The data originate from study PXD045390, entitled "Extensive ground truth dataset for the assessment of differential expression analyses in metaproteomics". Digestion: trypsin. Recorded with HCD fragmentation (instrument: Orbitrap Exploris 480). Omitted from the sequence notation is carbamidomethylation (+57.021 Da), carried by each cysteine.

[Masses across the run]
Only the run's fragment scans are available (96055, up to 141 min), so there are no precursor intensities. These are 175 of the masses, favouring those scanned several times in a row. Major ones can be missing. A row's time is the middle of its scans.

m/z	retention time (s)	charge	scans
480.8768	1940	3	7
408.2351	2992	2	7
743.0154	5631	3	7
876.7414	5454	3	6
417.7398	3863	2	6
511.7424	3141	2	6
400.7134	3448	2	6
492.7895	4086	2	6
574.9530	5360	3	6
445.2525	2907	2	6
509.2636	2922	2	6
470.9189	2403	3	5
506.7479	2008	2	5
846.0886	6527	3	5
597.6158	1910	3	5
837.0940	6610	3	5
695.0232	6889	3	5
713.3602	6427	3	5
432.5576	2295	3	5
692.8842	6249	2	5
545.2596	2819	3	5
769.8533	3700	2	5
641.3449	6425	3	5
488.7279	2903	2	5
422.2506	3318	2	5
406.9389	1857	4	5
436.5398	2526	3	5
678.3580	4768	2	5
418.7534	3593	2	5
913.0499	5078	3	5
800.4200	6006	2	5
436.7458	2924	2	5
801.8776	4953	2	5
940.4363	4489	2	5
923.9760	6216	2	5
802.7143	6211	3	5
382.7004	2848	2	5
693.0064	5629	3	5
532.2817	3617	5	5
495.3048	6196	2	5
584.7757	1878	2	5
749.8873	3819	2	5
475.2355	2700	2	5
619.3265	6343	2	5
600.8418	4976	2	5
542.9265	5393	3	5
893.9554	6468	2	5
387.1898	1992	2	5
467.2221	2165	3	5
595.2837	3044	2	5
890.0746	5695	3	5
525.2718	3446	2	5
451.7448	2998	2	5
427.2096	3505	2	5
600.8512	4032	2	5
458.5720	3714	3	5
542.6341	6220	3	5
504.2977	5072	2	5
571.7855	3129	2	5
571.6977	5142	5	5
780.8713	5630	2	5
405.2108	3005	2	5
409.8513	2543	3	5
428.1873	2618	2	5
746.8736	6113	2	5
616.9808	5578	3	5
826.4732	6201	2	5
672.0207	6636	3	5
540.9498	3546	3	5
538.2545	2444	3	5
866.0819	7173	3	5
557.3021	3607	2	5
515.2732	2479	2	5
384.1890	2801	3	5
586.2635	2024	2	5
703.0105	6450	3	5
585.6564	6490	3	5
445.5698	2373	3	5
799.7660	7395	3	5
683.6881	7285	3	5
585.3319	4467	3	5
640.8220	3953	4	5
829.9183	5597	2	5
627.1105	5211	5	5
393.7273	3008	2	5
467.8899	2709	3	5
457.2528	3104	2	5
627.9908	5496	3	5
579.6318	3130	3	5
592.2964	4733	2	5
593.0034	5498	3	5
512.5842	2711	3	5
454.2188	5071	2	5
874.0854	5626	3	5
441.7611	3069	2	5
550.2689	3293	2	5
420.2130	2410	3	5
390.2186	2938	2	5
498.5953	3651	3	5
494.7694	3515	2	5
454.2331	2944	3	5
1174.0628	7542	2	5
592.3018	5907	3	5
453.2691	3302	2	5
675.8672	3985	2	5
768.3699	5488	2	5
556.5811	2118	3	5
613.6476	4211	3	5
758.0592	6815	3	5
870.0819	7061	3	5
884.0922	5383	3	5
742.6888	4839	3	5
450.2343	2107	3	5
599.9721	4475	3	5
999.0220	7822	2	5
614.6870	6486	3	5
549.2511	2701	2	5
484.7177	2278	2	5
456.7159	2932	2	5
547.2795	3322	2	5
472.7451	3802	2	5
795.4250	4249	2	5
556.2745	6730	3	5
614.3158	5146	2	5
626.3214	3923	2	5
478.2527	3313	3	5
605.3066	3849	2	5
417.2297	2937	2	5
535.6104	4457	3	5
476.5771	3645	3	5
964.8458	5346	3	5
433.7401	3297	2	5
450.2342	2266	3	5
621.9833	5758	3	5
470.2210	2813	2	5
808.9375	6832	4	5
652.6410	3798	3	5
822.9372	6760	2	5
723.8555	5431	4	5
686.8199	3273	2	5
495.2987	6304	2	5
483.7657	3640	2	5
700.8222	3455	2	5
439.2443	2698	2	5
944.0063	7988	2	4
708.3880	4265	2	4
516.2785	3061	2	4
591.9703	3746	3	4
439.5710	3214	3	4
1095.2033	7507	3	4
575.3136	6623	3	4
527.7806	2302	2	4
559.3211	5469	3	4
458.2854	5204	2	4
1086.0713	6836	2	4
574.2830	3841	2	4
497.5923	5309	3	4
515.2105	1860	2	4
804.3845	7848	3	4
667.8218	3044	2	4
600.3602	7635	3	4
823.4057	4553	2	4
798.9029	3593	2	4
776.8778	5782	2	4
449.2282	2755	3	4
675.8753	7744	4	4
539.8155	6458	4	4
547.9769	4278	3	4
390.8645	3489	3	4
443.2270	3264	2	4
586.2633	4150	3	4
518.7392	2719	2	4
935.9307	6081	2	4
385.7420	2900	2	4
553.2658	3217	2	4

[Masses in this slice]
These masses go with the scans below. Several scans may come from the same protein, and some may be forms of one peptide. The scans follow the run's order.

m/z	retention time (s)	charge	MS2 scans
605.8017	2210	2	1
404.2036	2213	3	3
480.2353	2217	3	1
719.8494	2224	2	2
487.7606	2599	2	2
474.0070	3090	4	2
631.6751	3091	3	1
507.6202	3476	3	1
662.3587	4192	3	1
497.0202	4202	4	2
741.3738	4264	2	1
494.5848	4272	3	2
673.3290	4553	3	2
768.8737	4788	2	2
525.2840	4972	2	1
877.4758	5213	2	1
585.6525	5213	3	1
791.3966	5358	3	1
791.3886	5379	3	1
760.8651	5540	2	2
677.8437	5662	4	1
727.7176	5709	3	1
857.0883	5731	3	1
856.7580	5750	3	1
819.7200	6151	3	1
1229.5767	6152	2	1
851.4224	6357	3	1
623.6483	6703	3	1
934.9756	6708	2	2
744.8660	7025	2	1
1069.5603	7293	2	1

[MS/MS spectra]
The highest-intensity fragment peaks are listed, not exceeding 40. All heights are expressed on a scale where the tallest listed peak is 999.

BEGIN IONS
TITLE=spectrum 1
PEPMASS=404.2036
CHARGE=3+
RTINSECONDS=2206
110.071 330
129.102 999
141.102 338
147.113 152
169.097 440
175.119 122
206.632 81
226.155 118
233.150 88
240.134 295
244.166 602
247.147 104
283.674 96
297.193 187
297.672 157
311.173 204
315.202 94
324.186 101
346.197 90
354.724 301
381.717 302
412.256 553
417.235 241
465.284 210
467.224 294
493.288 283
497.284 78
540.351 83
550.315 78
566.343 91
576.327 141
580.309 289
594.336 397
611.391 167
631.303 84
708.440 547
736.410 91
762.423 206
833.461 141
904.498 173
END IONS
Top hit: AGHEVHLYER
Reliability: high, 90%
Fragment assignments:
m/z 110.071: imm(H)
m/z 175.119: y1
m/z 467.224: y3
m/z 580.309: y4
m/z 631.303: b6

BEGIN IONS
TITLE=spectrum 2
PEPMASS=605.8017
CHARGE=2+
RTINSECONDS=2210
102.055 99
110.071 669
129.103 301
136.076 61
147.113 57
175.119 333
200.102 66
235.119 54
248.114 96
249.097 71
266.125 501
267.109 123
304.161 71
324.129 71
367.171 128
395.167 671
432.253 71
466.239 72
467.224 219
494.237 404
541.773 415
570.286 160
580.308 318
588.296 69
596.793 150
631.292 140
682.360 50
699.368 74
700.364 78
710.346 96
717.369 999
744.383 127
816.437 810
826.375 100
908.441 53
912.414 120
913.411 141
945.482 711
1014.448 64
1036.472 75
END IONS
The same neutral mass as scan 1, at another charge and at about the same time. The peaks in common include that scan's b6, y1, y3 and y4.
Top hit: AGHEVHLYER
Reliability: very high, 99%
Fragment assignments:
m/z 102.055: imm(E)
m/z 110.071: imm(H)
m/z 136.076: imm(Y)
m/z 175.119: y1
m/z 248.114: b3-H2O
m/z 249.097: internal HE-H2O
m/z 266.125: b3
m/z 267.109: internal HE
m/z 304.161: y2
m/z 324.129: internal GHE
m/z 367.171: a4
m/z 395.167: b4
m/z 466.239: a5
m/z 467.224: y3
m/z 494.237: b5
m/z 541.773: y8++
m/z 570.286: y9++
m/z 580.308: y4
m/z 596.793: precursor-H2O++
m/z 631.292: b6
m/z 717.369: y5
m/z 744.383: b7
m/z 816.437: y6
m/z 945.482: y7

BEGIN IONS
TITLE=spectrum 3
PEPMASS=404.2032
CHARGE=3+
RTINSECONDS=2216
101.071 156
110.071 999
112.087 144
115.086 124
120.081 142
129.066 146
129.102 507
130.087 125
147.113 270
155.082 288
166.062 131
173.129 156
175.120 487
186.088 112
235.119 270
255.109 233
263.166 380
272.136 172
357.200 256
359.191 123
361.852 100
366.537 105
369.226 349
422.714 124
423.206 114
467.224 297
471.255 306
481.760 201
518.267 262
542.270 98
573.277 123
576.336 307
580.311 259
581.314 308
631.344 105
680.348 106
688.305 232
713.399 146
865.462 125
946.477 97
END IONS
The same neutral mass as scan 2, at another charge and at about the same time. Shared peaks include that scan's y1, y3 and y4.
Top hit: AGHEVHLYER
Reliability: very high, 98%
Fragment assignments:
m/z 101.071: a2
m/z 110.071: imm(H)
m/z 112.087: imm(R-NH3)
m/z 129.066: b2
m/z 175.120: y1
m/z 359.191: y5++
m/z 467.224: y3
m/z 580.311: y4

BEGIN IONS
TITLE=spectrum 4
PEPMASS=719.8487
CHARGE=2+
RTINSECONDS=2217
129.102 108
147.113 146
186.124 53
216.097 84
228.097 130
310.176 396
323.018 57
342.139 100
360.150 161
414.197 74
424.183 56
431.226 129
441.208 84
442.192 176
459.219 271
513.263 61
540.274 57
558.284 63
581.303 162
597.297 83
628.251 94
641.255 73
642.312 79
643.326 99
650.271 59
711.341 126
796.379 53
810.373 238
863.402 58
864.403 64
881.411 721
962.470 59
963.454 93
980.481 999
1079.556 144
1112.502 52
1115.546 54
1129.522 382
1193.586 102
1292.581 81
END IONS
Top hit: GSTNVVANDRDYK
Reliability: very high, 99%
Fragment assignments:
m/z 129.102: y1-H2O
m/z 147.113: y1
m/z 216.097: internal TN
m/z 228.097: b3-H2O
m/z 310.176: y2
m/z 342.139: b4-H2O
m/z 360.150: b4
m/z 431.226: a5
m/z 441.208: y7++
m/z 442.192: b5-NH3
m/z 459.219: b5
m/z 540.274: y9++
m/z 558.284: b6
m/z 581.303: y4
m/z 597.297: y10++
m/z 711.341: precursor-NH3++
m/z 810.373: y6
m/z 863.402: y7-H2O
m/z 864.403: y7-H2O M+1
m/z 881.411: y7
m/z 962.470: y8-H2O
m/z 963.454: y8-NH3
m/z 980.481: y8
m/z 1079.556: y9
m/z 1112.502: b11-NH3
m/z 1129.522: b11
m/z 1193.586: y10
m/z 1292.581: b12

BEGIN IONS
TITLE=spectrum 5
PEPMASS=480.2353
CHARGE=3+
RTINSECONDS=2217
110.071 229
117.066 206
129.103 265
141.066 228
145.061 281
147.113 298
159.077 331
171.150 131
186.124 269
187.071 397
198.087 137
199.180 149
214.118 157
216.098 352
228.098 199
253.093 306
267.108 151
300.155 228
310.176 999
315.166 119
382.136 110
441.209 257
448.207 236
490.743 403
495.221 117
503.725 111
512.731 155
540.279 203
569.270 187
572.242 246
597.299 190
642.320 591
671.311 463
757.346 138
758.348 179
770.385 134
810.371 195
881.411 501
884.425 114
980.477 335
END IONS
The same neutral mass as scan 4, at another charge and at about the same time. Shared peaks include that scan's y1, y2, y6, y7, y7++, y8, y9++ and y10++.
Top hit: GSTNVVANDRDYK
Reliability: very high, 99%
Fragment assignments:
m/z 117.066: a2
m/z 129.103: y1-H2O
m/z 145.061: b2
m/z 147.113: y1
m/z 228.098: b3-H2O
m/z 310.176: y2
m/z 315.166: internal TNV
m/z 441.209: y7++
m/z 490.743: y8++
m/z 540.279: y9++
m/z 597.299: y10++
m/z 810.371: y6
m/z 881.411: y7
m/z 980.477: y8

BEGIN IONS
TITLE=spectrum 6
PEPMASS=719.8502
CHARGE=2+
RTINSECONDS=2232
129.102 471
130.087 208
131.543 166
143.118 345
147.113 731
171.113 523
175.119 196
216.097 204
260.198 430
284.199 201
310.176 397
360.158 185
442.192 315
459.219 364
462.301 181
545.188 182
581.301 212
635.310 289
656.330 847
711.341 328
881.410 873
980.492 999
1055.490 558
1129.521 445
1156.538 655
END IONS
Same neutral mass as scan 5, in a different charge state and at about the same time. Shared peaks include scan 5's y1, y2 and y7.
Top hit: GSTNVVANDRDYK
Reliability: very high, 99%
Fragment assignments:
m/z 129.102: y1-H2O
m/z 130.087: y1-NH3
m/z 143.118: internal VA-CO
m/z 147.113: y1
m/z 171.113: internal VA
m/z 216.097: internal TN
m/z 310.176: y2
m/z 442.192: b5-NH3
m/z 459.219: b5
m/z 581.301: y4
m/z 711.341: precursor-NH3++
m/z 881.410: y7
m/z 1129.521: b11

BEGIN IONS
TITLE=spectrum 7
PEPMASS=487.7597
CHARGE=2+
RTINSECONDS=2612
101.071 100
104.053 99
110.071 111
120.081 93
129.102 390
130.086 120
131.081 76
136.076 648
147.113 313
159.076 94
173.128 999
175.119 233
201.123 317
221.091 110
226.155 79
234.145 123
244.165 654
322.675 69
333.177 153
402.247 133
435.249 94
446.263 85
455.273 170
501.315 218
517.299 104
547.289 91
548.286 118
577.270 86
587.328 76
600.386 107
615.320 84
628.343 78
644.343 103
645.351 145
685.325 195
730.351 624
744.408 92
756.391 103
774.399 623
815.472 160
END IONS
Top hit: TVEQAIADK
Reliability: very high, 99%
Fragment assignments:
m/z 101.071: imm(Q)
m/z 129.102: y1-H2O
m/z 130.086: y1-NH3
m/z 147.113: y1
m/z 173.128: a2
m/z 201.123: b2
m/z 333.177: y3
m/z 446.263: y4
m/z 517.299: y5
m/z 645.351: y6
m/z 756.391: y7-H2O
m/z 774.399: y7
Probable second peptide in the scan: ASGGTVVGAVR, 2+, precursor 487.28. Ions: b2 159.076, y1 175.119, y4 402.247, y5 501.315, y6 600.386, y9 815.472

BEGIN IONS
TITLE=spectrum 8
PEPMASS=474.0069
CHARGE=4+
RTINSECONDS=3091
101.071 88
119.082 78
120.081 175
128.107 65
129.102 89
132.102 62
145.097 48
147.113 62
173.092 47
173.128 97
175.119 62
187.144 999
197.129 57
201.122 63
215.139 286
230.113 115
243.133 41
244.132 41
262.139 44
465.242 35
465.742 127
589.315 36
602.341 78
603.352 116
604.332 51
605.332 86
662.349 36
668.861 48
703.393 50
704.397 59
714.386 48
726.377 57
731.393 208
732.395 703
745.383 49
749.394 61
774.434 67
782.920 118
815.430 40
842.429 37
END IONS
Top hit: VTQLDIRPQPPEKEDK
Reliability: high, 90%
Fragment assignments:
m/z 101.071: imm(Q)
m/z 129.102: y1-H2O
m/z 147.113: y1
m/z 173.128: a2
m/z 201.122: b2
m/z 244.132: y2-H2O
m/z 262.139: y2
m/z 668.861: y11++
m/z 726.377: y12++
m/z 745.383: y6
m/z 782.920: y13++
m/z 842.429: y7

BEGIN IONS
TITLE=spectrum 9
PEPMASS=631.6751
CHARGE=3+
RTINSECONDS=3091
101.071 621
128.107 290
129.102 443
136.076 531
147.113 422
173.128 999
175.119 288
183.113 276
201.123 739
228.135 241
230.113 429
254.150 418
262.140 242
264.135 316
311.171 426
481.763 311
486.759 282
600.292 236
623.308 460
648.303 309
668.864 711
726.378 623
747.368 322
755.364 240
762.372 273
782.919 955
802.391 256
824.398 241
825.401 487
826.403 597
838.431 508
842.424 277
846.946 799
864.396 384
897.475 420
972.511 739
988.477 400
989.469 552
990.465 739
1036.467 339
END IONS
The same neutral mass as scan 8, in a different charge state and at about the same time. Shared peaks include that scan's b2, y1, y2, y7, y11++, y12++ and y13++.
Top hit: VTQLDIRPQPPEKEDK
Reliability: very high, 99%
Fragment assignments:
m/z 101.071: imm(Q)
m/z 129.102: y1-H2O
m/z 147.113: y1
m/z 173.128: a2
m/z 183.113: b2-H2O
m/z 201.123: b2
m/z 230.113: internal TQ
m/z 262.140: y2
m/z 311.171: b3-H2O
m/z 668.864: y11++
m/z 726.378: y12++
m/z 782.919: y13++
m/z 825.401: y7-NH3
m/z 838.431: y14-NH3++
m/z 842.424: y7
m/z 846.946: y14++
m/z 897.475: y15++

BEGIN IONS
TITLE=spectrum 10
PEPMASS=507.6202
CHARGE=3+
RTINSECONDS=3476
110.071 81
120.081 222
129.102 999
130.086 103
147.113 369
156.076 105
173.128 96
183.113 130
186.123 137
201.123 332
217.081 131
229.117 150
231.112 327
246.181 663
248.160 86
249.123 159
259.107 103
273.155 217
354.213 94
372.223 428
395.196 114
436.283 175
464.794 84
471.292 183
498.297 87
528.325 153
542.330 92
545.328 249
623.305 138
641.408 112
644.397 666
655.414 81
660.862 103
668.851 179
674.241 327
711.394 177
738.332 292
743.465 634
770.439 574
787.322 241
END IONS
Relative to scan 9, this peptide measures about 372.16 Da lighter. The peaks in common include scan 9's b2 and y1. Shifted by that mass, divided by the ion's charge: scan 9's y14++ to 660.862 (y11++ here), y15++ to 711.394 (y12++ here).
Top hit: VTQLDIRPQPPEK
Reliability: high, 90%
Fragment assignments:
m/z 129.102: y1-H2O
m/z 130.086: y1-NH3
m/z 147.113: y1
m/z 173.128: a2
m/z 183.113: b2-H2O
m/z 201.123: b2
m/z 660.862: y11++
m/z 711.394: y12++

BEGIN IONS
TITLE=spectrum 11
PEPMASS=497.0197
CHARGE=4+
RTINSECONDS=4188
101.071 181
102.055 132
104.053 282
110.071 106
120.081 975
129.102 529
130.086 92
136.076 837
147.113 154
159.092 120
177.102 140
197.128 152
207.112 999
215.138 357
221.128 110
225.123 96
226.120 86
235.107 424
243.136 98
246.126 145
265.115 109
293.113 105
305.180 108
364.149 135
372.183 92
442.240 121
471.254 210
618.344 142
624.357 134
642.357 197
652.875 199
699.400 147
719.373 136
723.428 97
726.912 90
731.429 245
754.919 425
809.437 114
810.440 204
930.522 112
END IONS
Top hit: AYELGFIRPQPATVHTGK
Reliability: very high, 99%
Fragment assignments:
m/z 101.071: imm(Q)
m/z 102.055: imm(E)
m/z 110.071: imm(H)
m/z 120.081: imm(F)
m/z 129.102: y1-H2O
m/z 130.086: y1-NH3
m/z 136.076: imm(Y)
m/z 147.113: y1
m/z 207.112: a2
m/z 215.138: internal EL-CO
m/z 225.123: internal EL-H2O
m/z 226.120: internal PQ
m/z 235.107: b2
m/z 243.136: internal EL
m/z 293.113: internal YE
m/z 305.180: y3
m/z 364.149: b3
m/z 442.240: y4
m/z 642.357: y6
m/z 652.875: y12++
m/z 754.919: y14++
m/z 810.440: y8
Probable second peptide in the scan: AGKDVMTDKPGVTTFAQLEDVKK, 5+, precursor 496.46. Ions: b5 471.254, y5 618.344, y6 731.429, y8 930.522

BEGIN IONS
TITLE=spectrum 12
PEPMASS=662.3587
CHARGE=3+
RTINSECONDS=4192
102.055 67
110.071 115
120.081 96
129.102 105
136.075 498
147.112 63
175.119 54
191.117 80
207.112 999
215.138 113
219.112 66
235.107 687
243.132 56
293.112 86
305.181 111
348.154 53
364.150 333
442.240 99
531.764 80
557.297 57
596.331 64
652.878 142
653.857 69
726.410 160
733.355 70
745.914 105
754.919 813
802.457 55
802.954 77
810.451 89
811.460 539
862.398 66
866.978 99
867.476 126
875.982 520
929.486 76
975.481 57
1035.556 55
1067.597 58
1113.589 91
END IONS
Same neutral mass as scan 11, in a different charge state and at about the same time. Recurring here: that scan's b2, b3, y1, y3, y4, y8, y12++ and y14++.
Top hit: AYELGFIRPQPATVHTGK
Reliability: very high, 99%
Fragment assignments:
m/z 102.055: imm(E)
m/z 110.071: imm(H)
m/z 120.081: imm(F)
m/z 129.102: y1-H2O
m/z 136.075: imm(Y)
m/z 147.112: y1
m/z 207.112: a2
m/z 215.138: internal EL-CO
m/z 235.107: b2
m/z 243.132: internal EL
m/z 293.112: internal YE
m/z 305.181: y3
m/z 364.150: b3
m/z 442.240: y4
m/z 596.331: y11++
m/z 652.878: y12++
m/z 726.410: y13++
m/z 745.914: y14-H2O++
m/z 754.919: y14++
m/z 802.457: y15-H2O++
m/z 802.954: y15-NH3++
m/z 810.451: y8
m/z 811.460: y15++
m/z 866.978: y16-H2O++
m/z 867.476: y16-NH3++
m/z 875.982: y16++
m/z 1035.556: y10

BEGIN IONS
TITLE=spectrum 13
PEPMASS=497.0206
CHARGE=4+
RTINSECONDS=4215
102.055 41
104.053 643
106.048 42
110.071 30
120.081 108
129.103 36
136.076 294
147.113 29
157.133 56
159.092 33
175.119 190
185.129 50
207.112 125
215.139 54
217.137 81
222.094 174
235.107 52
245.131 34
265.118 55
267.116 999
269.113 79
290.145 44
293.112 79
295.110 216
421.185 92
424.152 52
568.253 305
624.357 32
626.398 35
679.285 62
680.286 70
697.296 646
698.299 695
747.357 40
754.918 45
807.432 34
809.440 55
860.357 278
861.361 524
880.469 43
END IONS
The same neutral mass as scan 12, at another charge and at about the same time. The peaks in common include scan 12's b2, y1 and y14++.
Top hit: AYELGFIRPQPATVHTGK
Reliability: low, 60%
Runners-up: other - low, 40%
Fragment assignments:
m/z 102.055: imm(E)
m/z 110.071: imm(H)
m/z 120.081: imm(F)
m/z 129.103: y1-H2O
m/z 136.076: imm(Y)
m/z 147.113: y1
m/z 207.112: a2
m/z 235.107: b2
m/z 624.357: y6-H2O
m/z 754.918: y14++
Probable second peptide in the scan: MYEFMDR, 2+, precursor 496.20. Ions: y1 175.119, y2 290.145, b2 295.110, y3 421.185, b3 424.152, y4 568.253, y5 697.296, y6 860.357

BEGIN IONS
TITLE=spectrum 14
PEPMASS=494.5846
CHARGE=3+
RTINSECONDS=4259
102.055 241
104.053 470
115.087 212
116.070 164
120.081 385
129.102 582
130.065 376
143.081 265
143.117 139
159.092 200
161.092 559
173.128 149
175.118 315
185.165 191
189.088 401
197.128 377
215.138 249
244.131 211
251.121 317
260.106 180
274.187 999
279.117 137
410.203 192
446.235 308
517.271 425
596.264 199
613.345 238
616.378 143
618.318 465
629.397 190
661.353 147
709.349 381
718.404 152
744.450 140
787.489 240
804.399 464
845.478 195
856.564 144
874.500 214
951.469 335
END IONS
Top hit: TSVDKFWTAGDVR
Reliability: very high, 99%
Fragment assignments:
m/z 120.081: imm(F)
m/z 159.092: imm(W)
m/z 161.092: a2
m/z 175.118: y1
m/z 189.088: b2
m/z 244.131: internal DK
m/z 274.187: y2
m/z 446.235: y4
m/z 517.271: y5
m/z 596.264: b11-NH3++
m/z 618.318: y6
m/z 804.399: y7
m/z 951.469: y8

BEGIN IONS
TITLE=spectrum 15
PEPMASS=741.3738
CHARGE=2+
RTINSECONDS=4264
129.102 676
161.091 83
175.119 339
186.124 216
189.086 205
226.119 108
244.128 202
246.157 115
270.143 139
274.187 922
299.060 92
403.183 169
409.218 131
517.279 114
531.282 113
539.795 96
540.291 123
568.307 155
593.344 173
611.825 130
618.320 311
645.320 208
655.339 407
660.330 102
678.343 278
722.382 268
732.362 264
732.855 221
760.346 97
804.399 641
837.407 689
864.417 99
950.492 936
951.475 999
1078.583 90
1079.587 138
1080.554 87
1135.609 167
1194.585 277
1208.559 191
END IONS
The same neutral mass as scan 14, in a different charge state and at about the same time. The peaks in common include that scan's b2, y1, y2, y5, y6, y7 and y8.
Top hit: TSVDKFWTAGDVR
Reliability: very high, 99%
Fragment assignments:
m/z 161.091: a2
m/z 175.119: y1
m/z 189.086: b2
m/z 244.128: internal DK
m/z 270.143: b3-H2O
m/z 274.187: y2
m/z 403.183: b4
m/z 517.279: y5
m/z 531.282: b5
m/z 540.291: y9++
m/z 618.320: y6
m/z 645.320: b12-H2O++
m/z 660.330: b6-H2O
m/z 678.343: b6
m/z 732.362: precursor-H2O++
m/z 732.855: precursor-NH3++
m/z 804.399: y7
m/z 864.417: b7
m/z 951.475: y8
m/z 1194.585: y10
m/z 1208.559: b11

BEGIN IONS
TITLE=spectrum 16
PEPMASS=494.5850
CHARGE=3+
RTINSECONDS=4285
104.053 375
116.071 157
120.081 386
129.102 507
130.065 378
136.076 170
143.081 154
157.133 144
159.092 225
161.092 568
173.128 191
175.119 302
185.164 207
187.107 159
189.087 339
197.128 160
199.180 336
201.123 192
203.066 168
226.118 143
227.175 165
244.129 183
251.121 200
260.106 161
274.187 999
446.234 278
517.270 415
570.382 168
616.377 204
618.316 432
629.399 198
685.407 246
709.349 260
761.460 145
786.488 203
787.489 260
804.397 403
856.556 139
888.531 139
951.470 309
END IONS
The same neutral mass as scan 15, in a different charge state and at about the same time. Recurring here: scan 15's b2, y1, y2, y5, y6, y7 and y8.
Top hit: TSVDKFWTAGDVR
Reliability: very high, 99%
Fragment assignments:
m/z 120.081: imm(F)
m/z 159.092: imm(W)
m/z 161.092: a2
m/z 175.119: y1
m/z 187.107: internal SV
m/z 189.087: b2
m/z 244.129: internal DK
m/z 274.187: y2
m/z 446.234: y4
m/z 517.270: y5
m/z 618.316: y6
m/z 804.397: y7
m/z 951.470: y8

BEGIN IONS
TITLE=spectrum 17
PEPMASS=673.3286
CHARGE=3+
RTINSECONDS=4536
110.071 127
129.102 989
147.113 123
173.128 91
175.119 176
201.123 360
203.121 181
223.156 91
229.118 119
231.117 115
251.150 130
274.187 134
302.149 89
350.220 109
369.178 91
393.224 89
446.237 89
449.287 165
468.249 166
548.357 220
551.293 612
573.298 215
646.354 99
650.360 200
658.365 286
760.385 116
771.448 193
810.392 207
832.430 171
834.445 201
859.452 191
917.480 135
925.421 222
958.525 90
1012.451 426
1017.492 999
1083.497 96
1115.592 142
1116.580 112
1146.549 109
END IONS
Top hit: HIVVVGGGDTASDCVGTAFR
Reliability: very high, 99%
Fragment assignments:
m/z 110.071: imm(H)
m/z 175.119: y1
m/z 223.156: a2
m/z 251.150: b2
m/z 350.220: b3
m/z 393.224: y3
m/z 449.287: b4
m/z 468.249: b10++
m/z 548.357: b5
m/z 551.293: y5
m/z 650.360: y6
m/z 810.392: y7
m/z 834.445: b9
m/z 917.480: b10-H2O
m/z 925.421: y8
m/z 1012.451: y9
m/z 1083.497: y10

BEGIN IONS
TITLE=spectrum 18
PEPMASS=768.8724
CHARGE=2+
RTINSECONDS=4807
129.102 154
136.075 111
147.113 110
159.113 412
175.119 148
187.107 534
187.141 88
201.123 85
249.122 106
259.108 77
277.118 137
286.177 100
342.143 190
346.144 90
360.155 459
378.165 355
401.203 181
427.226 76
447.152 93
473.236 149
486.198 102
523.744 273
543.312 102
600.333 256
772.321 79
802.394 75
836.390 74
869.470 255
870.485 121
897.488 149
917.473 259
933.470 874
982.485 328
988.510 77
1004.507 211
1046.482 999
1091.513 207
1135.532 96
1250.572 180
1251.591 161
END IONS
Top hit: EFTIPM[Oxidation]SDPEVQK
Reliability: high, 90%
Fragment assignments:
m/z 129.102: y1-H2O
m/z 147.113: y1
m/z 249.122: a2
m/z 259.108: b2-H2O
m/z 277.118: b2
m/z 360.155: b3-H2O
m/z 378.165: b3
m/z 447.152: internal PM[Oxidation]SD
m/z 473.236: b4-H2O
m/z 523.744: y9++
m/z 600.333: y5
m/z 802.394: y7
m/z 982.485: y9-CH4SO
m/z 1046.482: y9
Probable second peptide in the scan: SVVDMAPETM[Oxidation]GALAK, 2+, precursor 768.38. Ions: b2 187.107, b3 286.177, b4 401.203, y9 933.470, y10 1004.507, y12 1250.572

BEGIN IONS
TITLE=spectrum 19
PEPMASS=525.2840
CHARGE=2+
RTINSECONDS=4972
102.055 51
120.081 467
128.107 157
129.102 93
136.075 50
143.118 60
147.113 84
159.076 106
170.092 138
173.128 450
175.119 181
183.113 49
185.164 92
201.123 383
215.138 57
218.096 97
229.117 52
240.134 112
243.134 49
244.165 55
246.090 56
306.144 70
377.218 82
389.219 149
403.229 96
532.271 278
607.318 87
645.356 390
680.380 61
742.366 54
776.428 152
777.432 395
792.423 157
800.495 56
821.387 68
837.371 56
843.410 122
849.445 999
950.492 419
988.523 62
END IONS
Top hit: VTGFLEIDR
Reliability: very high, 99%
Fragment assignments:
m/z 102.055: imm(E)
m/z 120.081: imm(F)
m/z 159.076: internal TG
m/z 173.128: a2
m/z 175.119: y1
m/z 183.113: b2-H2O
m/z 201.123: b2
m/z 215.138: internal LE-CO
m/z 229.117: internal ID
m/z 240.134: b3-H2O
m/z 243.134: internal LE
m/z 306.144: internal TGF
m/z 403.229: y3
m/z 532.271: y4
m/z 645.356: y5
m/z 792.423: y6
m/z 849.445: y7
m/z 950.492: y8

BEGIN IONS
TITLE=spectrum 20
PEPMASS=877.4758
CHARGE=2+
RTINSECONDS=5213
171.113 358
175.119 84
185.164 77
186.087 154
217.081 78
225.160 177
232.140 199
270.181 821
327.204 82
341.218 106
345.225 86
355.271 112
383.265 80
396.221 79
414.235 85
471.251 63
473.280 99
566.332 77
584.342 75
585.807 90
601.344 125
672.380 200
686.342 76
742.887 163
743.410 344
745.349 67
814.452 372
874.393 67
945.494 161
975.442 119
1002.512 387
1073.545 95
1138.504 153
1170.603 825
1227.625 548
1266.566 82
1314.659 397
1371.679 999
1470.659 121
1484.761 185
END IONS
Top hit: VAVIGSGPAGMAAAQQLGR
Reliability: very high, 99%
Fragment assignments:
m/z 171.113: b2
m/z 175.119: y1
m/z 232.140: y2
m/z 270.181: b3
m/z 341.218: internal AVIG
m/z 345.225: y3
m/z 355.271: a4
m/z 383.265: b4
m/z 473.280: y4
m/z 566.332: b7-H2O
m/z 584.342: b7
m/z 585.807: y12++
m/z 601.344: y5
m/z 672.380: y6
m/z 686.342: y15++
m/z 742.887: y16++
m/z 743.410: y7
m/z 814.452: y8
m/z 945.494: y9
m/z 1002.512: y10
m/z 1073.545: y11
m/z 1170.603: y12
m/z 1227.625: y13
m/z 1314.659: y14
m/z 1371.679: y15
m/z 1484.761: y16
Probable second peptide in the scan: ANVGFQYTGTFDSGYK, 2+, precursor 877.91. Ions: b2 186.087, y8 874.393, y9 975.442, y10 1138.504, y11 1266.566, y13 1470.659

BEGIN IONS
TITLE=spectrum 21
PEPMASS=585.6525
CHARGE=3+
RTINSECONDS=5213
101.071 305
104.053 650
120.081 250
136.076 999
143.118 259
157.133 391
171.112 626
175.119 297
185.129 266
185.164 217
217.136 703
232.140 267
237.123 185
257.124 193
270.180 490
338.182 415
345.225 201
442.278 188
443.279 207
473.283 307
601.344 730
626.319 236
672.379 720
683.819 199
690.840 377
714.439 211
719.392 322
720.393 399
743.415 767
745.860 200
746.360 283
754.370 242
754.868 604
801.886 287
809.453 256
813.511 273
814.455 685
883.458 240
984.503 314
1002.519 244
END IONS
Top hit: VAVIGSGPAGMAAAQQLGR with an M+1 precursor
Reliability: very high, 99%
Fragment assignments:
m/z 101.071: imm(Q)
m/z 104.053: imm(M)
m/z 143.118: a2
m/z 171.112: b2
m/z 175.119: y1
m/z 232.140: y2
m/z 257.124: internal QQ
m/z 270.180: b3
m/z 345.225: y3
m/z 473.283: y4
m/z 601.344: y5
m/z 672.379: y6
m/z 743.415: y7
m/z 809.453: b10
m/z 814.455: y8
m/z 1002.519: y10

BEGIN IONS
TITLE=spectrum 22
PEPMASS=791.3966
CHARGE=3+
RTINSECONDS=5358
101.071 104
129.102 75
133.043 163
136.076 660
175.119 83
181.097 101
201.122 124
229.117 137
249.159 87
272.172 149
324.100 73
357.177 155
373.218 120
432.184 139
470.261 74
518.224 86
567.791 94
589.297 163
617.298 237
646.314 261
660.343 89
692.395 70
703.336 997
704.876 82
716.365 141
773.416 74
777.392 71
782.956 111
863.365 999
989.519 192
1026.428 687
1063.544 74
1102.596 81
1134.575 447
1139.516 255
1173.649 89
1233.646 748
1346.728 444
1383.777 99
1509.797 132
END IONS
Top hit: VEQLLIDHDAVLYCGGSETPR
Reliability: high, 90%
Fragment assignments:
m/z 101.071: imm(Q)
m/z 133.043: imm(C(cam))
m/z 136.076: imm(Y)
m/z 175.119: y1
m/z 201.122: a2
m/z 229.117: b2
m/z 272.172: y2
m/z 324.100: internal YC
m/z 357.177: b3
m/z 373.218: y3
m/z 432.184: y8++
m/z 470.261: b4
m/z 567.791: b10++
m/z 589.297: y5
m/z 646.314: y6
m/z 703.336: y7
m/z 863.365: y8
m/z 1026.428: y9
m/z 1063.544: b9
m/z 1134.575: b10
m/z 1139.516: y10
m/z 1233.646: b11
m/z 1346.728: b12
m/z 1509.797: b13

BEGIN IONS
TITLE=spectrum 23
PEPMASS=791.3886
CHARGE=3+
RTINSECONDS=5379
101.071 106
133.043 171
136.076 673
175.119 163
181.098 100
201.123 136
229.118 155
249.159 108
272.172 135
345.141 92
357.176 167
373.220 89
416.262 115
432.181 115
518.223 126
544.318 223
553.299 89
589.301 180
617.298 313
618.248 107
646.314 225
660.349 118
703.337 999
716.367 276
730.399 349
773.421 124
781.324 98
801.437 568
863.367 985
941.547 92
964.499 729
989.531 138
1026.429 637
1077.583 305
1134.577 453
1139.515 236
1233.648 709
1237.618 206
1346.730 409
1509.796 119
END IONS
The same precursor as scan 22 and at about the same time. Shared peaks include that scan's y1, y2, y3, y6, y7, y8, y9 and y10.
Top hit: VEQLLIDHDAVLYCGGSETPR
Reliability: very high, 99%
Fragment assignments:
m/z 101.071: imm(Q)
m/z 133.043: imm(C(cam))
m/z 136.076: imm(Y)
m/z 175.119: y1
m/z 201.123: a2
m/z 229.118: b2
m/z 272.172: y2
m/z 357.176: b3
m/z 373.220: y3
m/z 646.314: y6
m/z 703.337: y7
m/z 863.367: y8
m/z 1026.429: y9
m/z 1134.577: b10
m/z 1139.515: y10
m/z 1233.648: b11
m/z 1346.730: b12
m/z 1509.796: b13

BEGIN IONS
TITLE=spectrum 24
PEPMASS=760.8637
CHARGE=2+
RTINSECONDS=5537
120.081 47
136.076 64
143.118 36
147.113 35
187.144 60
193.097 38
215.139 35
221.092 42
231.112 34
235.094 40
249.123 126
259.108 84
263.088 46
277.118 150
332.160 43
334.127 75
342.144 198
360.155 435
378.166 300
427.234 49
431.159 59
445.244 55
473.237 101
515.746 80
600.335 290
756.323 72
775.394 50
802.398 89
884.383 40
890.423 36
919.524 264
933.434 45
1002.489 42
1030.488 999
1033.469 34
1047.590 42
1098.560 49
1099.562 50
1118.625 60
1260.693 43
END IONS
Relative to scan 18, this peptide measures about 16.02 Da lighter. The peaks in common include scan 18's b2, b3, y1, y5 and y7. Shifted by that mass, divided by the ion's charge: scan 18's y9 to 1030.488, y9++ to 515.746.
Top hit: EFTIPMSDPEVQK
Reliability: high, 90%
Fragment assignments:
m/z 120.081: imm(F)
m/z 147.113: y1
m/z 187.144: internal TI-CO
m/z 215.139: internal TI
m/z 249.123: a2
m/z 259.108: b2-H2O
m/z 277.118: b2
m/z 360.155: b3-H2O
m/z 378.166: b3
m/z 431.159: internal PMSD
m/z 473.237: b4-H2O
m/z 515.746: y9++
m/z 600.335: y5
m/z 802.398: y7
m/z 933.434: y8
m/z 1030.488: y9

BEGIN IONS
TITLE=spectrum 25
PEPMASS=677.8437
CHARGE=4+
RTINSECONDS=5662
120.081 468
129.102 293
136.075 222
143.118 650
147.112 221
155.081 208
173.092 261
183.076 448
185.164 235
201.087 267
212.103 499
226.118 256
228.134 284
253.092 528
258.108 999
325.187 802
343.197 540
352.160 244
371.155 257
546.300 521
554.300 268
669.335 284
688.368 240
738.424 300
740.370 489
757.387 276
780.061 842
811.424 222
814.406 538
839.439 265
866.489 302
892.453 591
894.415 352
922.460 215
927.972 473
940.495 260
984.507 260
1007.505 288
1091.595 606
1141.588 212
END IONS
Top hit: EAGIPGTDLAGVHDAMPYLVQQNRR
Reliability: high, 90%
Fragment assignments:
m/z 136.075: imm(Y)
m/z 173.092: a2
m/z 183.076: b2-H2O
m/z 201.087: b2
m/z 228.134: internal AGV
m/z 258.108: b3
m/z 325.187: internal GIPG
m/z 371.155: internal PGTD
m/z 688.368: y11++
m/z 780.061: y21+++
m/z 814.406: y13++
m/z 892.453: y15++
m/z 927.972: y16++
m/z 984.507: y17++
Probable second peptide in the scan: DHVGFLAVTPQQAIEHIR, 3+, precursor 677.70. Ions: b2 253.092, b3 352.160, y4 554.300, b6 669.335, y6 738.424, b7 740.370, b8 839.439, y7 866.489, y9 1091.595

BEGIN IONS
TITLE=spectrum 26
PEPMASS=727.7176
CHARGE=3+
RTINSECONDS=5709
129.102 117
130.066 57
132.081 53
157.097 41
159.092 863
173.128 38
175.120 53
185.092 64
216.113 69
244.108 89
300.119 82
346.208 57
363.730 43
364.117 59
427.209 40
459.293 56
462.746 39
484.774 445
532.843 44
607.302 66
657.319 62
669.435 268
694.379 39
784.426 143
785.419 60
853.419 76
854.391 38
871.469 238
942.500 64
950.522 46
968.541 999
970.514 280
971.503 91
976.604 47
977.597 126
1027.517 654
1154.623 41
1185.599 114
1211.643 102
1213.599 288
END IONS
Top hit: VGRENIDSVGWPSDPILAGAK
Reliability: high, 90%
Fragment assignments:
m/z 129.102: a2
m/z 157.097: b2
m/z 159.092: imm(W)
m/z 185.092: internal PS
m/z 216.113: internal GW-CO
m/z 244.108: internal GW
m/z 300.119: internal PSD
m/z 346.208: y4
m/z 427.209: b8-H2O++
m/z 459.293: y5
m/z 484.774: y10++
m/z 607.302: b11++
m/z 669.435: y7
m/z 853.419: b8-H2O
m/z 950.522: y10-H2O
m/z 968.541: y10
m/z 1027.517: b10
m/z 1154.623: y11
m/z 1185.599: a11
m/z 1211.643: y12
m/z 1213.599: b11

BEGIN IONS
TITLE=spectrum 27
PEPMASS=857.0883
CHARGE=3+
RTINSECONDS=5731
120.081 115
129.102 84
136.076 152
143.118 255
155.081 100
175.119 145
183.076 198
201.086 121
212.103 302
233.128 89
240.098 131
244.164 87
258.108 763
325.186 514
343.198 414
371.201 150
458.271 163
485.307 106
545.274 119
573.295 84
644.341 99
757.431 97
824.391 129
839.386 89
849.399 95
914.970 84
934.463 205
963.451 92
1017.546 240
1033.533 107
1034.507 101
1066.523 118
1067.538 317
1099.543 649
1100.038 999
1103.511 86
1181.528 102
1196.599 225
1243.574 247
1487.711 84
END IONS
Top hit: EAGIPGTDLAGVHDAM[Oxidation]PYLVQQNR with an M+1 precursor
Reliability: high, 90%
Fragment assignments:
m/z 136.076: imm(Y)
m/z 175.119: y1
m/z 183.076: b2-H2O
m/z 201.086: b2
m/z 240.098: b3-H2O
m/z 258.108: b3
m/z 325.186: internal GIPG
m/z 545.274: y4
m/z 644.341: y5
m/z 757.431: y6
m/z 849.399: y15-NH3++
m/z 1017.546: y8
m/z 1067.538: y20-CH4SO++
m/z 1099.543: y20++
m/z 1100.038: y20++ M+1
m/z 1487.711: y12

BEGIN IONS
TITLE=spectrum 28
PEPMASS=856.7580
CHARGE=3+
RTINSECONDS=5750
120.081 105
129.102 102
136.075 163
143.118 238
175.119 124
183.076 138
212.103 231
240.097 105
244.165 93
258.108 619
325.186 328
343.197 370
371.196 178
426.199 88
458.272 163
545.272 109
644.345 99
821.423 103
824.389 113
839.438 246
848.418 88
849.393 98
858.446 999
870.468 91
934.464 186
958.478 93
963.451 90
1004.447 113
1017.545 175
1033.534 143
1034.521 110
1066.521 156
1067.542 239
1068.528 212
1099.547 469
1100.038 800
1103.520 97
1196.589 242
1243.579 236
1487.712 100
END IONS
Top hit: EAGIPGTDLAGVHDAM[Oxidation]PYLVQQNR
Reliability: high, 90%
Fragment assignments:
m/z 136.075: imm(Y)
m/z 175.119: y1
m/z 183.076: b2-H2O
m/z 240.097: b3-H2O
m/z 258.108: b3
m/z 325.186: internal GIPG
m/z 343.197: a4
m/z 371.196: b4
m/z 545.272: y4
m/z 644.345: y5
m/z 849.393: y15-NH3++
m/z 963.451: y17-NH3++
m/z 1017.545: y8
m/z 1067.542: y20-CH4SO++
m/z 1099.547: y20++
m/z 1487.712: y12

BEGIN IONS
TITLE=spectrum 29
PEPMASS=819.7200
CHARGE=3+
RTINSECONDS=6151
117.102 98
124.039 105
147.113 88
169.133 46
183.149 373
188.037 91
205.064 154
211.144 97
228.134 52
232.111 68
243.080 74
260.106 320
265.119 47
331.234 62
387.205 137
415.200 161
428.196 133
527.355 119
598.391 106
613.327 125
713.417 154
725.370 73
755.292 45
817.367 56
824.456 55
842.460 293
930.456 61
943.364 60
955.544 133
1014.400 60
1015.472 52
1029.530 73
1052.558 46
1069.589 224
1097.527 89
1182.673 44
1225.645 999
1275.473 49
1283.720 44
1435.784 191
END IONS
Top hit: VCPAPCEEACTLNLEDAPVAIK
Reliability: very high, 99%
Fragment assignments:
m/z 147.113: y1
m/z 228.134: internal LN
m/z 232.111: a2
m/z 260.106: b2
m/z 331.234: y3
m/z 428.196: b4
m/z 527.355: y5
m/z 598.391: y6
m/z 713.417: y7
m/z 824.456: y8-H2O
m/z 842.460: y8
m/z 943.364: b8
m/z 955.544: y9
m/z 1014.400: b9
m/z 1015.472: y18++
m/z 1052.558: y10-NH3
m/z 1069.589: y10
m/z 1182.673: y11
m/z 1275.473: b11
m/z 1283.720: y12
Probable second peptide in the scan: GM[Oxidation]PIPVVITYYQDK, 2+, precursor 820.42. Ions: b2 205.064, b4 415.200, y6 817.367, y7 930.456, y8 1029.530, y10 1225.645, y12 1435.784

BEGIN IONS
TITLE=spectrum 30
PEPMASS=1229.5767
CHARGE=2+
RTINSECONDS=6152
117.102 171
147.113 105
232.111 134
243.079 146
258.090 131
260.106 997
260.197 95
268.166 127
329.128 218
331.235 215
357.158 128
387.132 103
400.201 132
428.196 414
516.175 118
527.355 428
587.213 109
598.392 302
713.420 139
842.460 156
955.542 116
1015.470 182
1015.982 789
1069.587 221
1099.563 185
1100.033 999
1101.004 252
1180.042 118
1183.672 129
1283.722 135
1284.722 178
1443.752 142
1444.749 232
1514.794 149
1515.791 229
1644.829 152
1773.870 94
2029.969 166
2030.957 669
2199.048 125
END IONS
Compared with scan 29, the neutral mass is about 1.00 Da heavier. Shared peaks include scan 29's b4, y1, y3, y5, y6, y7, y8 and y9. Moved by the same mass, divided by the ion's charge: scan 29's y11 to 1183.672, y12 to 1284.722, y18++ to 1015.982.
Top hit: VCPAPCEEACTLN[Deamidated]LEDAPVAIK
Reliability: high, 85%
Runners-up: VCPAPCEEACTLNLEDAPVAIK with an M+1 precursor - very low, 5%
Either deamidation, or the instrument picked a heavier isotope.
Fragment assignments (best match):
m/z 147.113: y1
m/z 232.111: a2
m/z 258.090: internal CP
m/z 260.106: b2
m/z 260.197: y2
m/z 268.166: internal APV
m/z 329.128: internal CPA
m/z 331.235: y3
m/z 357.158: b3
m/z 387.132: internal PCE
m/z 400.201: a4
m/z 428.196: b4
m/z 516.175: internal PCEE
m/z 527.355: y5
m/z 587.213: internal PCEEA
m/z 598.392: y6
m/z 713.420: y7
m/z 842.460: y8
m/z 955.542: y9
m/z 1015.982: y18++
m/z 1100.033: y20++
m/z 1180.042: y21++
m/z 1183.672: y11
m/z 1284.722: y12
m/z 1444.749: y13
m/z 1515.791: y14
m/z 1644.829: y15
m/z 1773.870: y16
m/z 2030.957: y18
m/z 2199.048: y20

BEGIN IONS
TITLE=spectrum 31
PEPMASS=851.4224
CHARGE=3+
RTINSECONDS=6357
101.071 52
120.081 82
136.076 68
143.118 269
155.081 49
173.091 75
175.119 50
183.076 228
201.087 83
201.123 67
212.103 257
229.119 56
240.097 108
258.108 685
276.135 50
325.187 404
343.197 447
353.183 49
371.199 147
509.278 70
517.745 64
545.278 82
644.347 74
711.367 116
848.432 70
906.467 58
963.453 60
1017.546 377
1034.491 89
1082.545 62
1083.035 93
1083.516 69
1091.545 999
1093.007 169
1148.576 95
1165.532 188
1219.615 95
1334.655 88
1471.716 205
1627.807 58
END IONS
Compared with scan 28, the neutral mass is about 16.01 Da lighter. The peaks in common include scan 28's b3, b4, y1, y4, y5 and y8. Shifted by that mass, divided by the ion's charge: scan 28's y12 to 1471.716, y20++ to 1091.545.
Top hit: EAGIPGTDLAGVHDAMPYLVQQNR
Reliability: very high, 99%
Fragment assignments:
m/z 101.071: imm(Q)
m/z 136.076: imm(Y)
m/z 155.081: internal PG
m/z 173.091: a2
m/z 175.119: y1
m/z 183.076: b2-H2O
m/z 201.087: b2
m/z 201.123: internal DL-CO
m/z 229.119: internal DL
m/z 240.097: b3-H2O
m/z 258.108: b3
m/z 325.187: internal GIPG
m/z 343.197: a4
m/z 353.183: b4-H2O
m/z 371.199: b4
m/z 509.278: y8++
m/z 545.278: y4
m/z 644.347: y5
m/z 906.467: y16++
m/z 1017.546: y8
m/z 1034.491: y19-NH3++
m/z 1082.545: y20-H2O++
m/z 1083.035: y20-NH3++
m/z 1091.545: y20++
m/z 1148.576: y9
m/z 1219.615: y10
m/z 1334.655: y11
m/z 1471.716: y12
m/z 1627.807: y14

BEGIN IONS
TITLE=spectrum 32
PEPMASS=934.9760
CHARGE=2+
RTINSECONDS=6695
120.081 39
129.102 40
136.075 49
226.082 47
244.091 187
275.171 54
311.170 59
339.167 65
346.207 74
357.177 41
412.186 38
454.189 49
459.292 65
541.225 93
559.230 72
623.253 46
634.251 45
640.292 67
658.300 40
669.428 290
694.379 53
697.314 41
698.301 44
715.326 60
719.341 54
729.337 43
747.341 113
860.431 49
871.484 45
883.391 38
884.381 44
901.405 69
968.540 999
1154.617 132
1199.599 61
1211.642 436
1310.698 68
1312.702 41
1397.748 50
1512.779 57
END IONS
Against scan 26, this peptide measures about 312.19 Da lighter. Recurring here: that scan's y4, y5, y7, y10, y11 and y12. Moved by the same mass: that scan's b10 to 715.326 (b7 here), b11 to 901.405 (b8 here).
Top hit: ENIDSVGWPSDPILAGAK
Reliability: very high, 99%
Fragment assignments:
m/z 129.102: y1-H2O
m/z 226.082: b2-H2O
m/z 244.091: b2
m/z 275.171: y3
m/z 339.167: b3-H2O
m/z 346.207: y4
m/z 357.177: b3
m/z 454.189: b4-H2O
m/z 459.292: y5
m/z 541.225: b5-H2O
m/z 559.230: b5
m/z 640.292: b6-H2O
m/z 658.300: b6
m/z 669.428: y7
m/z 697.314: b7-H2O
m/z 698.301: b7-NH3
m/z 715.326: b7
m/z 871.484: y9
m/z 883.391: b8-H2O
m/z 884.381: b8-NH3
m/z 901.405: b8
m/z 968.540: y10
m/z 1154.617: y11
m/z 1211.642: y12
m/z 1310.698: y13
m/z 1397.748: y14
m/z 1512.779: y15

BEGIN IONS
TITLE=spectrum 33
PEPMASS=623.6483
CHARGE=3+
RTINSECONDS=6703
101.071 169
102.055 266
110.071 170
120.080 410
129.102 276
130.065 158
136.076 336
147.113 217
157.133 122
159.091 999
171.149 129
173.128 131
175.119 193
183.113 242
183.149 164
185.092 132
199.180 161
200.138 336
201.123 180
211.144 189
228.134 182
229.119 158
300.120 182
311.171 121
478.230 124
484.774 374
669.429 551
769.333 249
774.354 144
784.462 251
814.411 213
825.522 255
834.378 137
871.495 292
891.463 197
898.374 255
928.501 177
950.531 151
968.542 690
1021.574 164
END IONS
The same neutral mass as scan 32, in a different charge state and at about the same time. The peaks in common include scan 32's y7, y9 and y10.
Top hit: ENIDSVGWPSDPILAGAK
Reliability: high, 90%
Fragment assignments:
m/z 102.055: a1
m/z 129.102: y1-H2O
m/z 147.113: y1
m/z 159.091: imm(W)
m/z 183.149: internal PI-CO
m/z 185.092: internal PS
m/z 200.138: y2-H2O
m/z 201.123: y2-NH3
m/z 211.144: internal PI
m/z 228.134: internal NI
m/z 229.119: internal ID
m/z 300.120: internal PSD
m/z 484.774: y10++
m/z 669.429: y7
m/z 784.462: y8
m/z 871.495: y9
m/z 950.531: y10-H2O
m/z 968.542: y10

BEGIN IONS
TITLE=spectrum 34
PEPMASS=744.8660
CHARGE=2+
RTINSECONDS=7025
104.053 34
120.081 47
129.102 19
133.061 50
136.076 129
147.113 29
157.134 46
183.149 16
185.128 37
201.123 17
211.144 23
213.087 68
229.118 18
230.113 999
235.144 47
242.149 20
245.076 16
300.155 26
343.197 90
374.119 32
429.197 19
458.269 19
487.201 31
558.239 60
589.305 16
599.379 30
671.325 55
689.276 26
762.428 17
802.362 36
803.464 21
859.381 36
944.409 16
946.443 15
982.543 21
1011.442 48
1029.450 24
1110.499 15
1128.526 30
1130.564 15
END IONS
Top hit: AIDEELMGSTVLPN
Reliability: very high, 99%
Fragment assignments:
m/z 104.053: imm(M)
m/z 133.061: y1
m/z 157.134: a2
m/z 183.149: internal LP-CO
m/z 185.128: b2
m/z 201.123: internal TV
m/z 211.144: internal LP
m/z 213.087: y2-NH3
m/z 229.118: internal ID
m/z 230.113: y2
m/z 245.076: internal DE
m/z 300.155: b3
m/z 343.197: y3
m/z 374.119: internal DEE
m/z 429.197: b4
m/z 487.201: internal IDEE
m/z 558.239: b5
m/z 671.325: b6
m/z 802.362: b7
m/z 859.381: b8
m/z 1029.450: b10-H2O
m/z 1128.526: b11-H2O

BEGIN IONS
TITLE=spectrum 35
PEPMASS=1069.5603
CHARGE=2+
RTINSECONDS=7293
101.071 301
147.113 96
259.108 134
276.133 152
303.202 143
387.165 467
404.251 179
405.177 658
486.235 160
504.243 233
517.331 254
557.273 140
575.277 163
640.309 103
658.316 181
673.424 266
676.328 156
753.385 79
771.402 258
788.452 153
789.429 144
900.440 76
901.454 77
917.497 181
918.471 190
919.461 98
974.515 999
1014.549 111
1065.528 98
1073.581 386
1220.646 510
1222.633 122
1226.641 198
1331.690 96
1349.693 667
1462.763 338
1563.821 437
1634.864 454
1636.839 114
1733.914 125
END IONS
Top hit: EFQVATLEFVGEDGVLTGVK
Reliability: very high, 99%
Fragment assignments:
m/z 101.071: imm(Q)
m/z 147.113: y1
m/z 259.108: b2-H2O
m/z 276.133: internal FQ
m/z 303.202: y3
m/z 387.165: b3-H2O
m/z 404.251: y4
m/z 405.177: b3
m/z 486.235: b4-H2O
m/z 504.243: b4
m/z 517.331: y5
m/z 557.273: b5-H2O
m/z 575.277: b5
m/z 658.316: b6-H2O
m/z 673.424: y7
m/z 676.328: b6
m/z 771.402: b7-H2O
m/z 788.452: y8
m/z 789.429: b7
m/z 900.440: b8-H2O
m/z 917.497: y9
m/z 918.471: b8
m/z 974.515: y10
m/z 1065.528: b9
m/z 1073.581: y11
m/z 1220.646: y12
m/z 1331.690: y13-H2O
m/z 1349.693: y13
m/z 1462.763: y14
m/z 1563.821: y15
m/z 1634.864: y16
m/z 1733.914: y17

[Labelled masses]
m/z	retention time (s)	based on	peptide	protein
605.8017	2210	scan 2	AGHEVHLYER	gltD
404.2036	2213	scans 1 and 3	AGHEVHLYER	gltD
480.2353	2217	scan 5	GSTNVVANDRDYK	gltD
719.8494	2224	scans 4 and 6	GSTNVVANDRDYK	gltD
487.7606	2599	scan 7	TVEQAIADK	gltD
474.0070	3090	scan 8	VTQLDIRPQPPEKEDK	gltD
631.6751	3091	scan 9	VTQLDIRPQPPEKEDK	gltD
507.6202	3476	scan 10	VTQLDIRPQPPEK	gltD
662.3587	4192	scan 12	AYELGFIRPQPATVHTGK	gltD
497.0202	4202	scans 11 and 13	AYELGFIRPQPATVHTGK	gltD
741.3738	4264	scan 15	TSVDKFWTAGDVR	gltD
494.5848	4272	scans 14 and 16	TSVDKFWTAGDVR	gltD
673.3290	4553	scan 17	HIVVVGGGDTASDCVGTAFR	gltD
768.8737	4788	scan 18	EFTIPM[Oxidation]SDPEVQK	gltD
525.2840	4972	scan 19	VTGFLEIDR	gltD
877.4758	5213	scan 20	VAVIGSGPAGMAAAQQLGR	gltD
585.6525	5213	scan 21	VAVIGSGPAGMAAAQQLGR with an M+1 precursor	gltD
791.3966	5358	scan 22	VEQLLIDHDAVLYCGGSETPR	gltD
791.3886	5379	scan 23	VEQLLIDHDAVLYCGGSETPR	gltD
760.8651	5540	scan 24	EFTIPMSDPEVQK	gltD
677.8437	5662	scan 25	EAGIPGTDLAGVHDAMPYLVQQNRR	gltD
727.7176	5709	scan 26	VGRENIDSVGWPSDPILAGAK	gltD
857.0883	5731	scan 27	EAGIPGTDLAGVHDAM[Oxidation]PYLVQQNR with an M+1 precursor	gltD
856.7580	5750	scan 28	EAGIPGTDLAGVHDAM[Oxidation]PYLVQQNR	gltD
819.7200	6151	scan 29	VCPAPCEEACTLNLEDAPVAIK	gltD
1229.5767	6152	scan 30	VCPAPCEEACTLN[Deamidated]LEDAPVAIK	gltD
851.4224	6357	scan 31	EAGIPGTDLAGVHDAMPYLVQQNR	gltD
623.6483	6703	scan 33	ENIDSVGWPSDPILAGAK	gltD
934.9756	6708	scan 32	ENIDSVGWPSDPILAGAK	gltD
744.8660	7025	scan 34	AIDEELMGSTVLPN	gltD
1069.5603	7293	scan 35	EFQVATLEFVGEDGVLTGVK	gltD

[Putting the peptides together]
- Scans 1, 2, 3, 4, 5, 6, 7, 8, 9, 10, 11, 12, 14, 15, 16, 17, 18, 19, 20, 21, 22, 23, 24, 25, 26, 27, 28, 29, 30, 31, 32, 33, 34 and 35: 19 peptides of Glutamate synthase [NADPH] small chain (gltD, Q1MBW0, Rhizobium johnstonii). These scans cover residues 4-12, 29-41, 98-146, 148-176, 224-310, 316-331, 355-374, 427-452 and 471-484 of its 484 residues. Scan 13 may belong here too.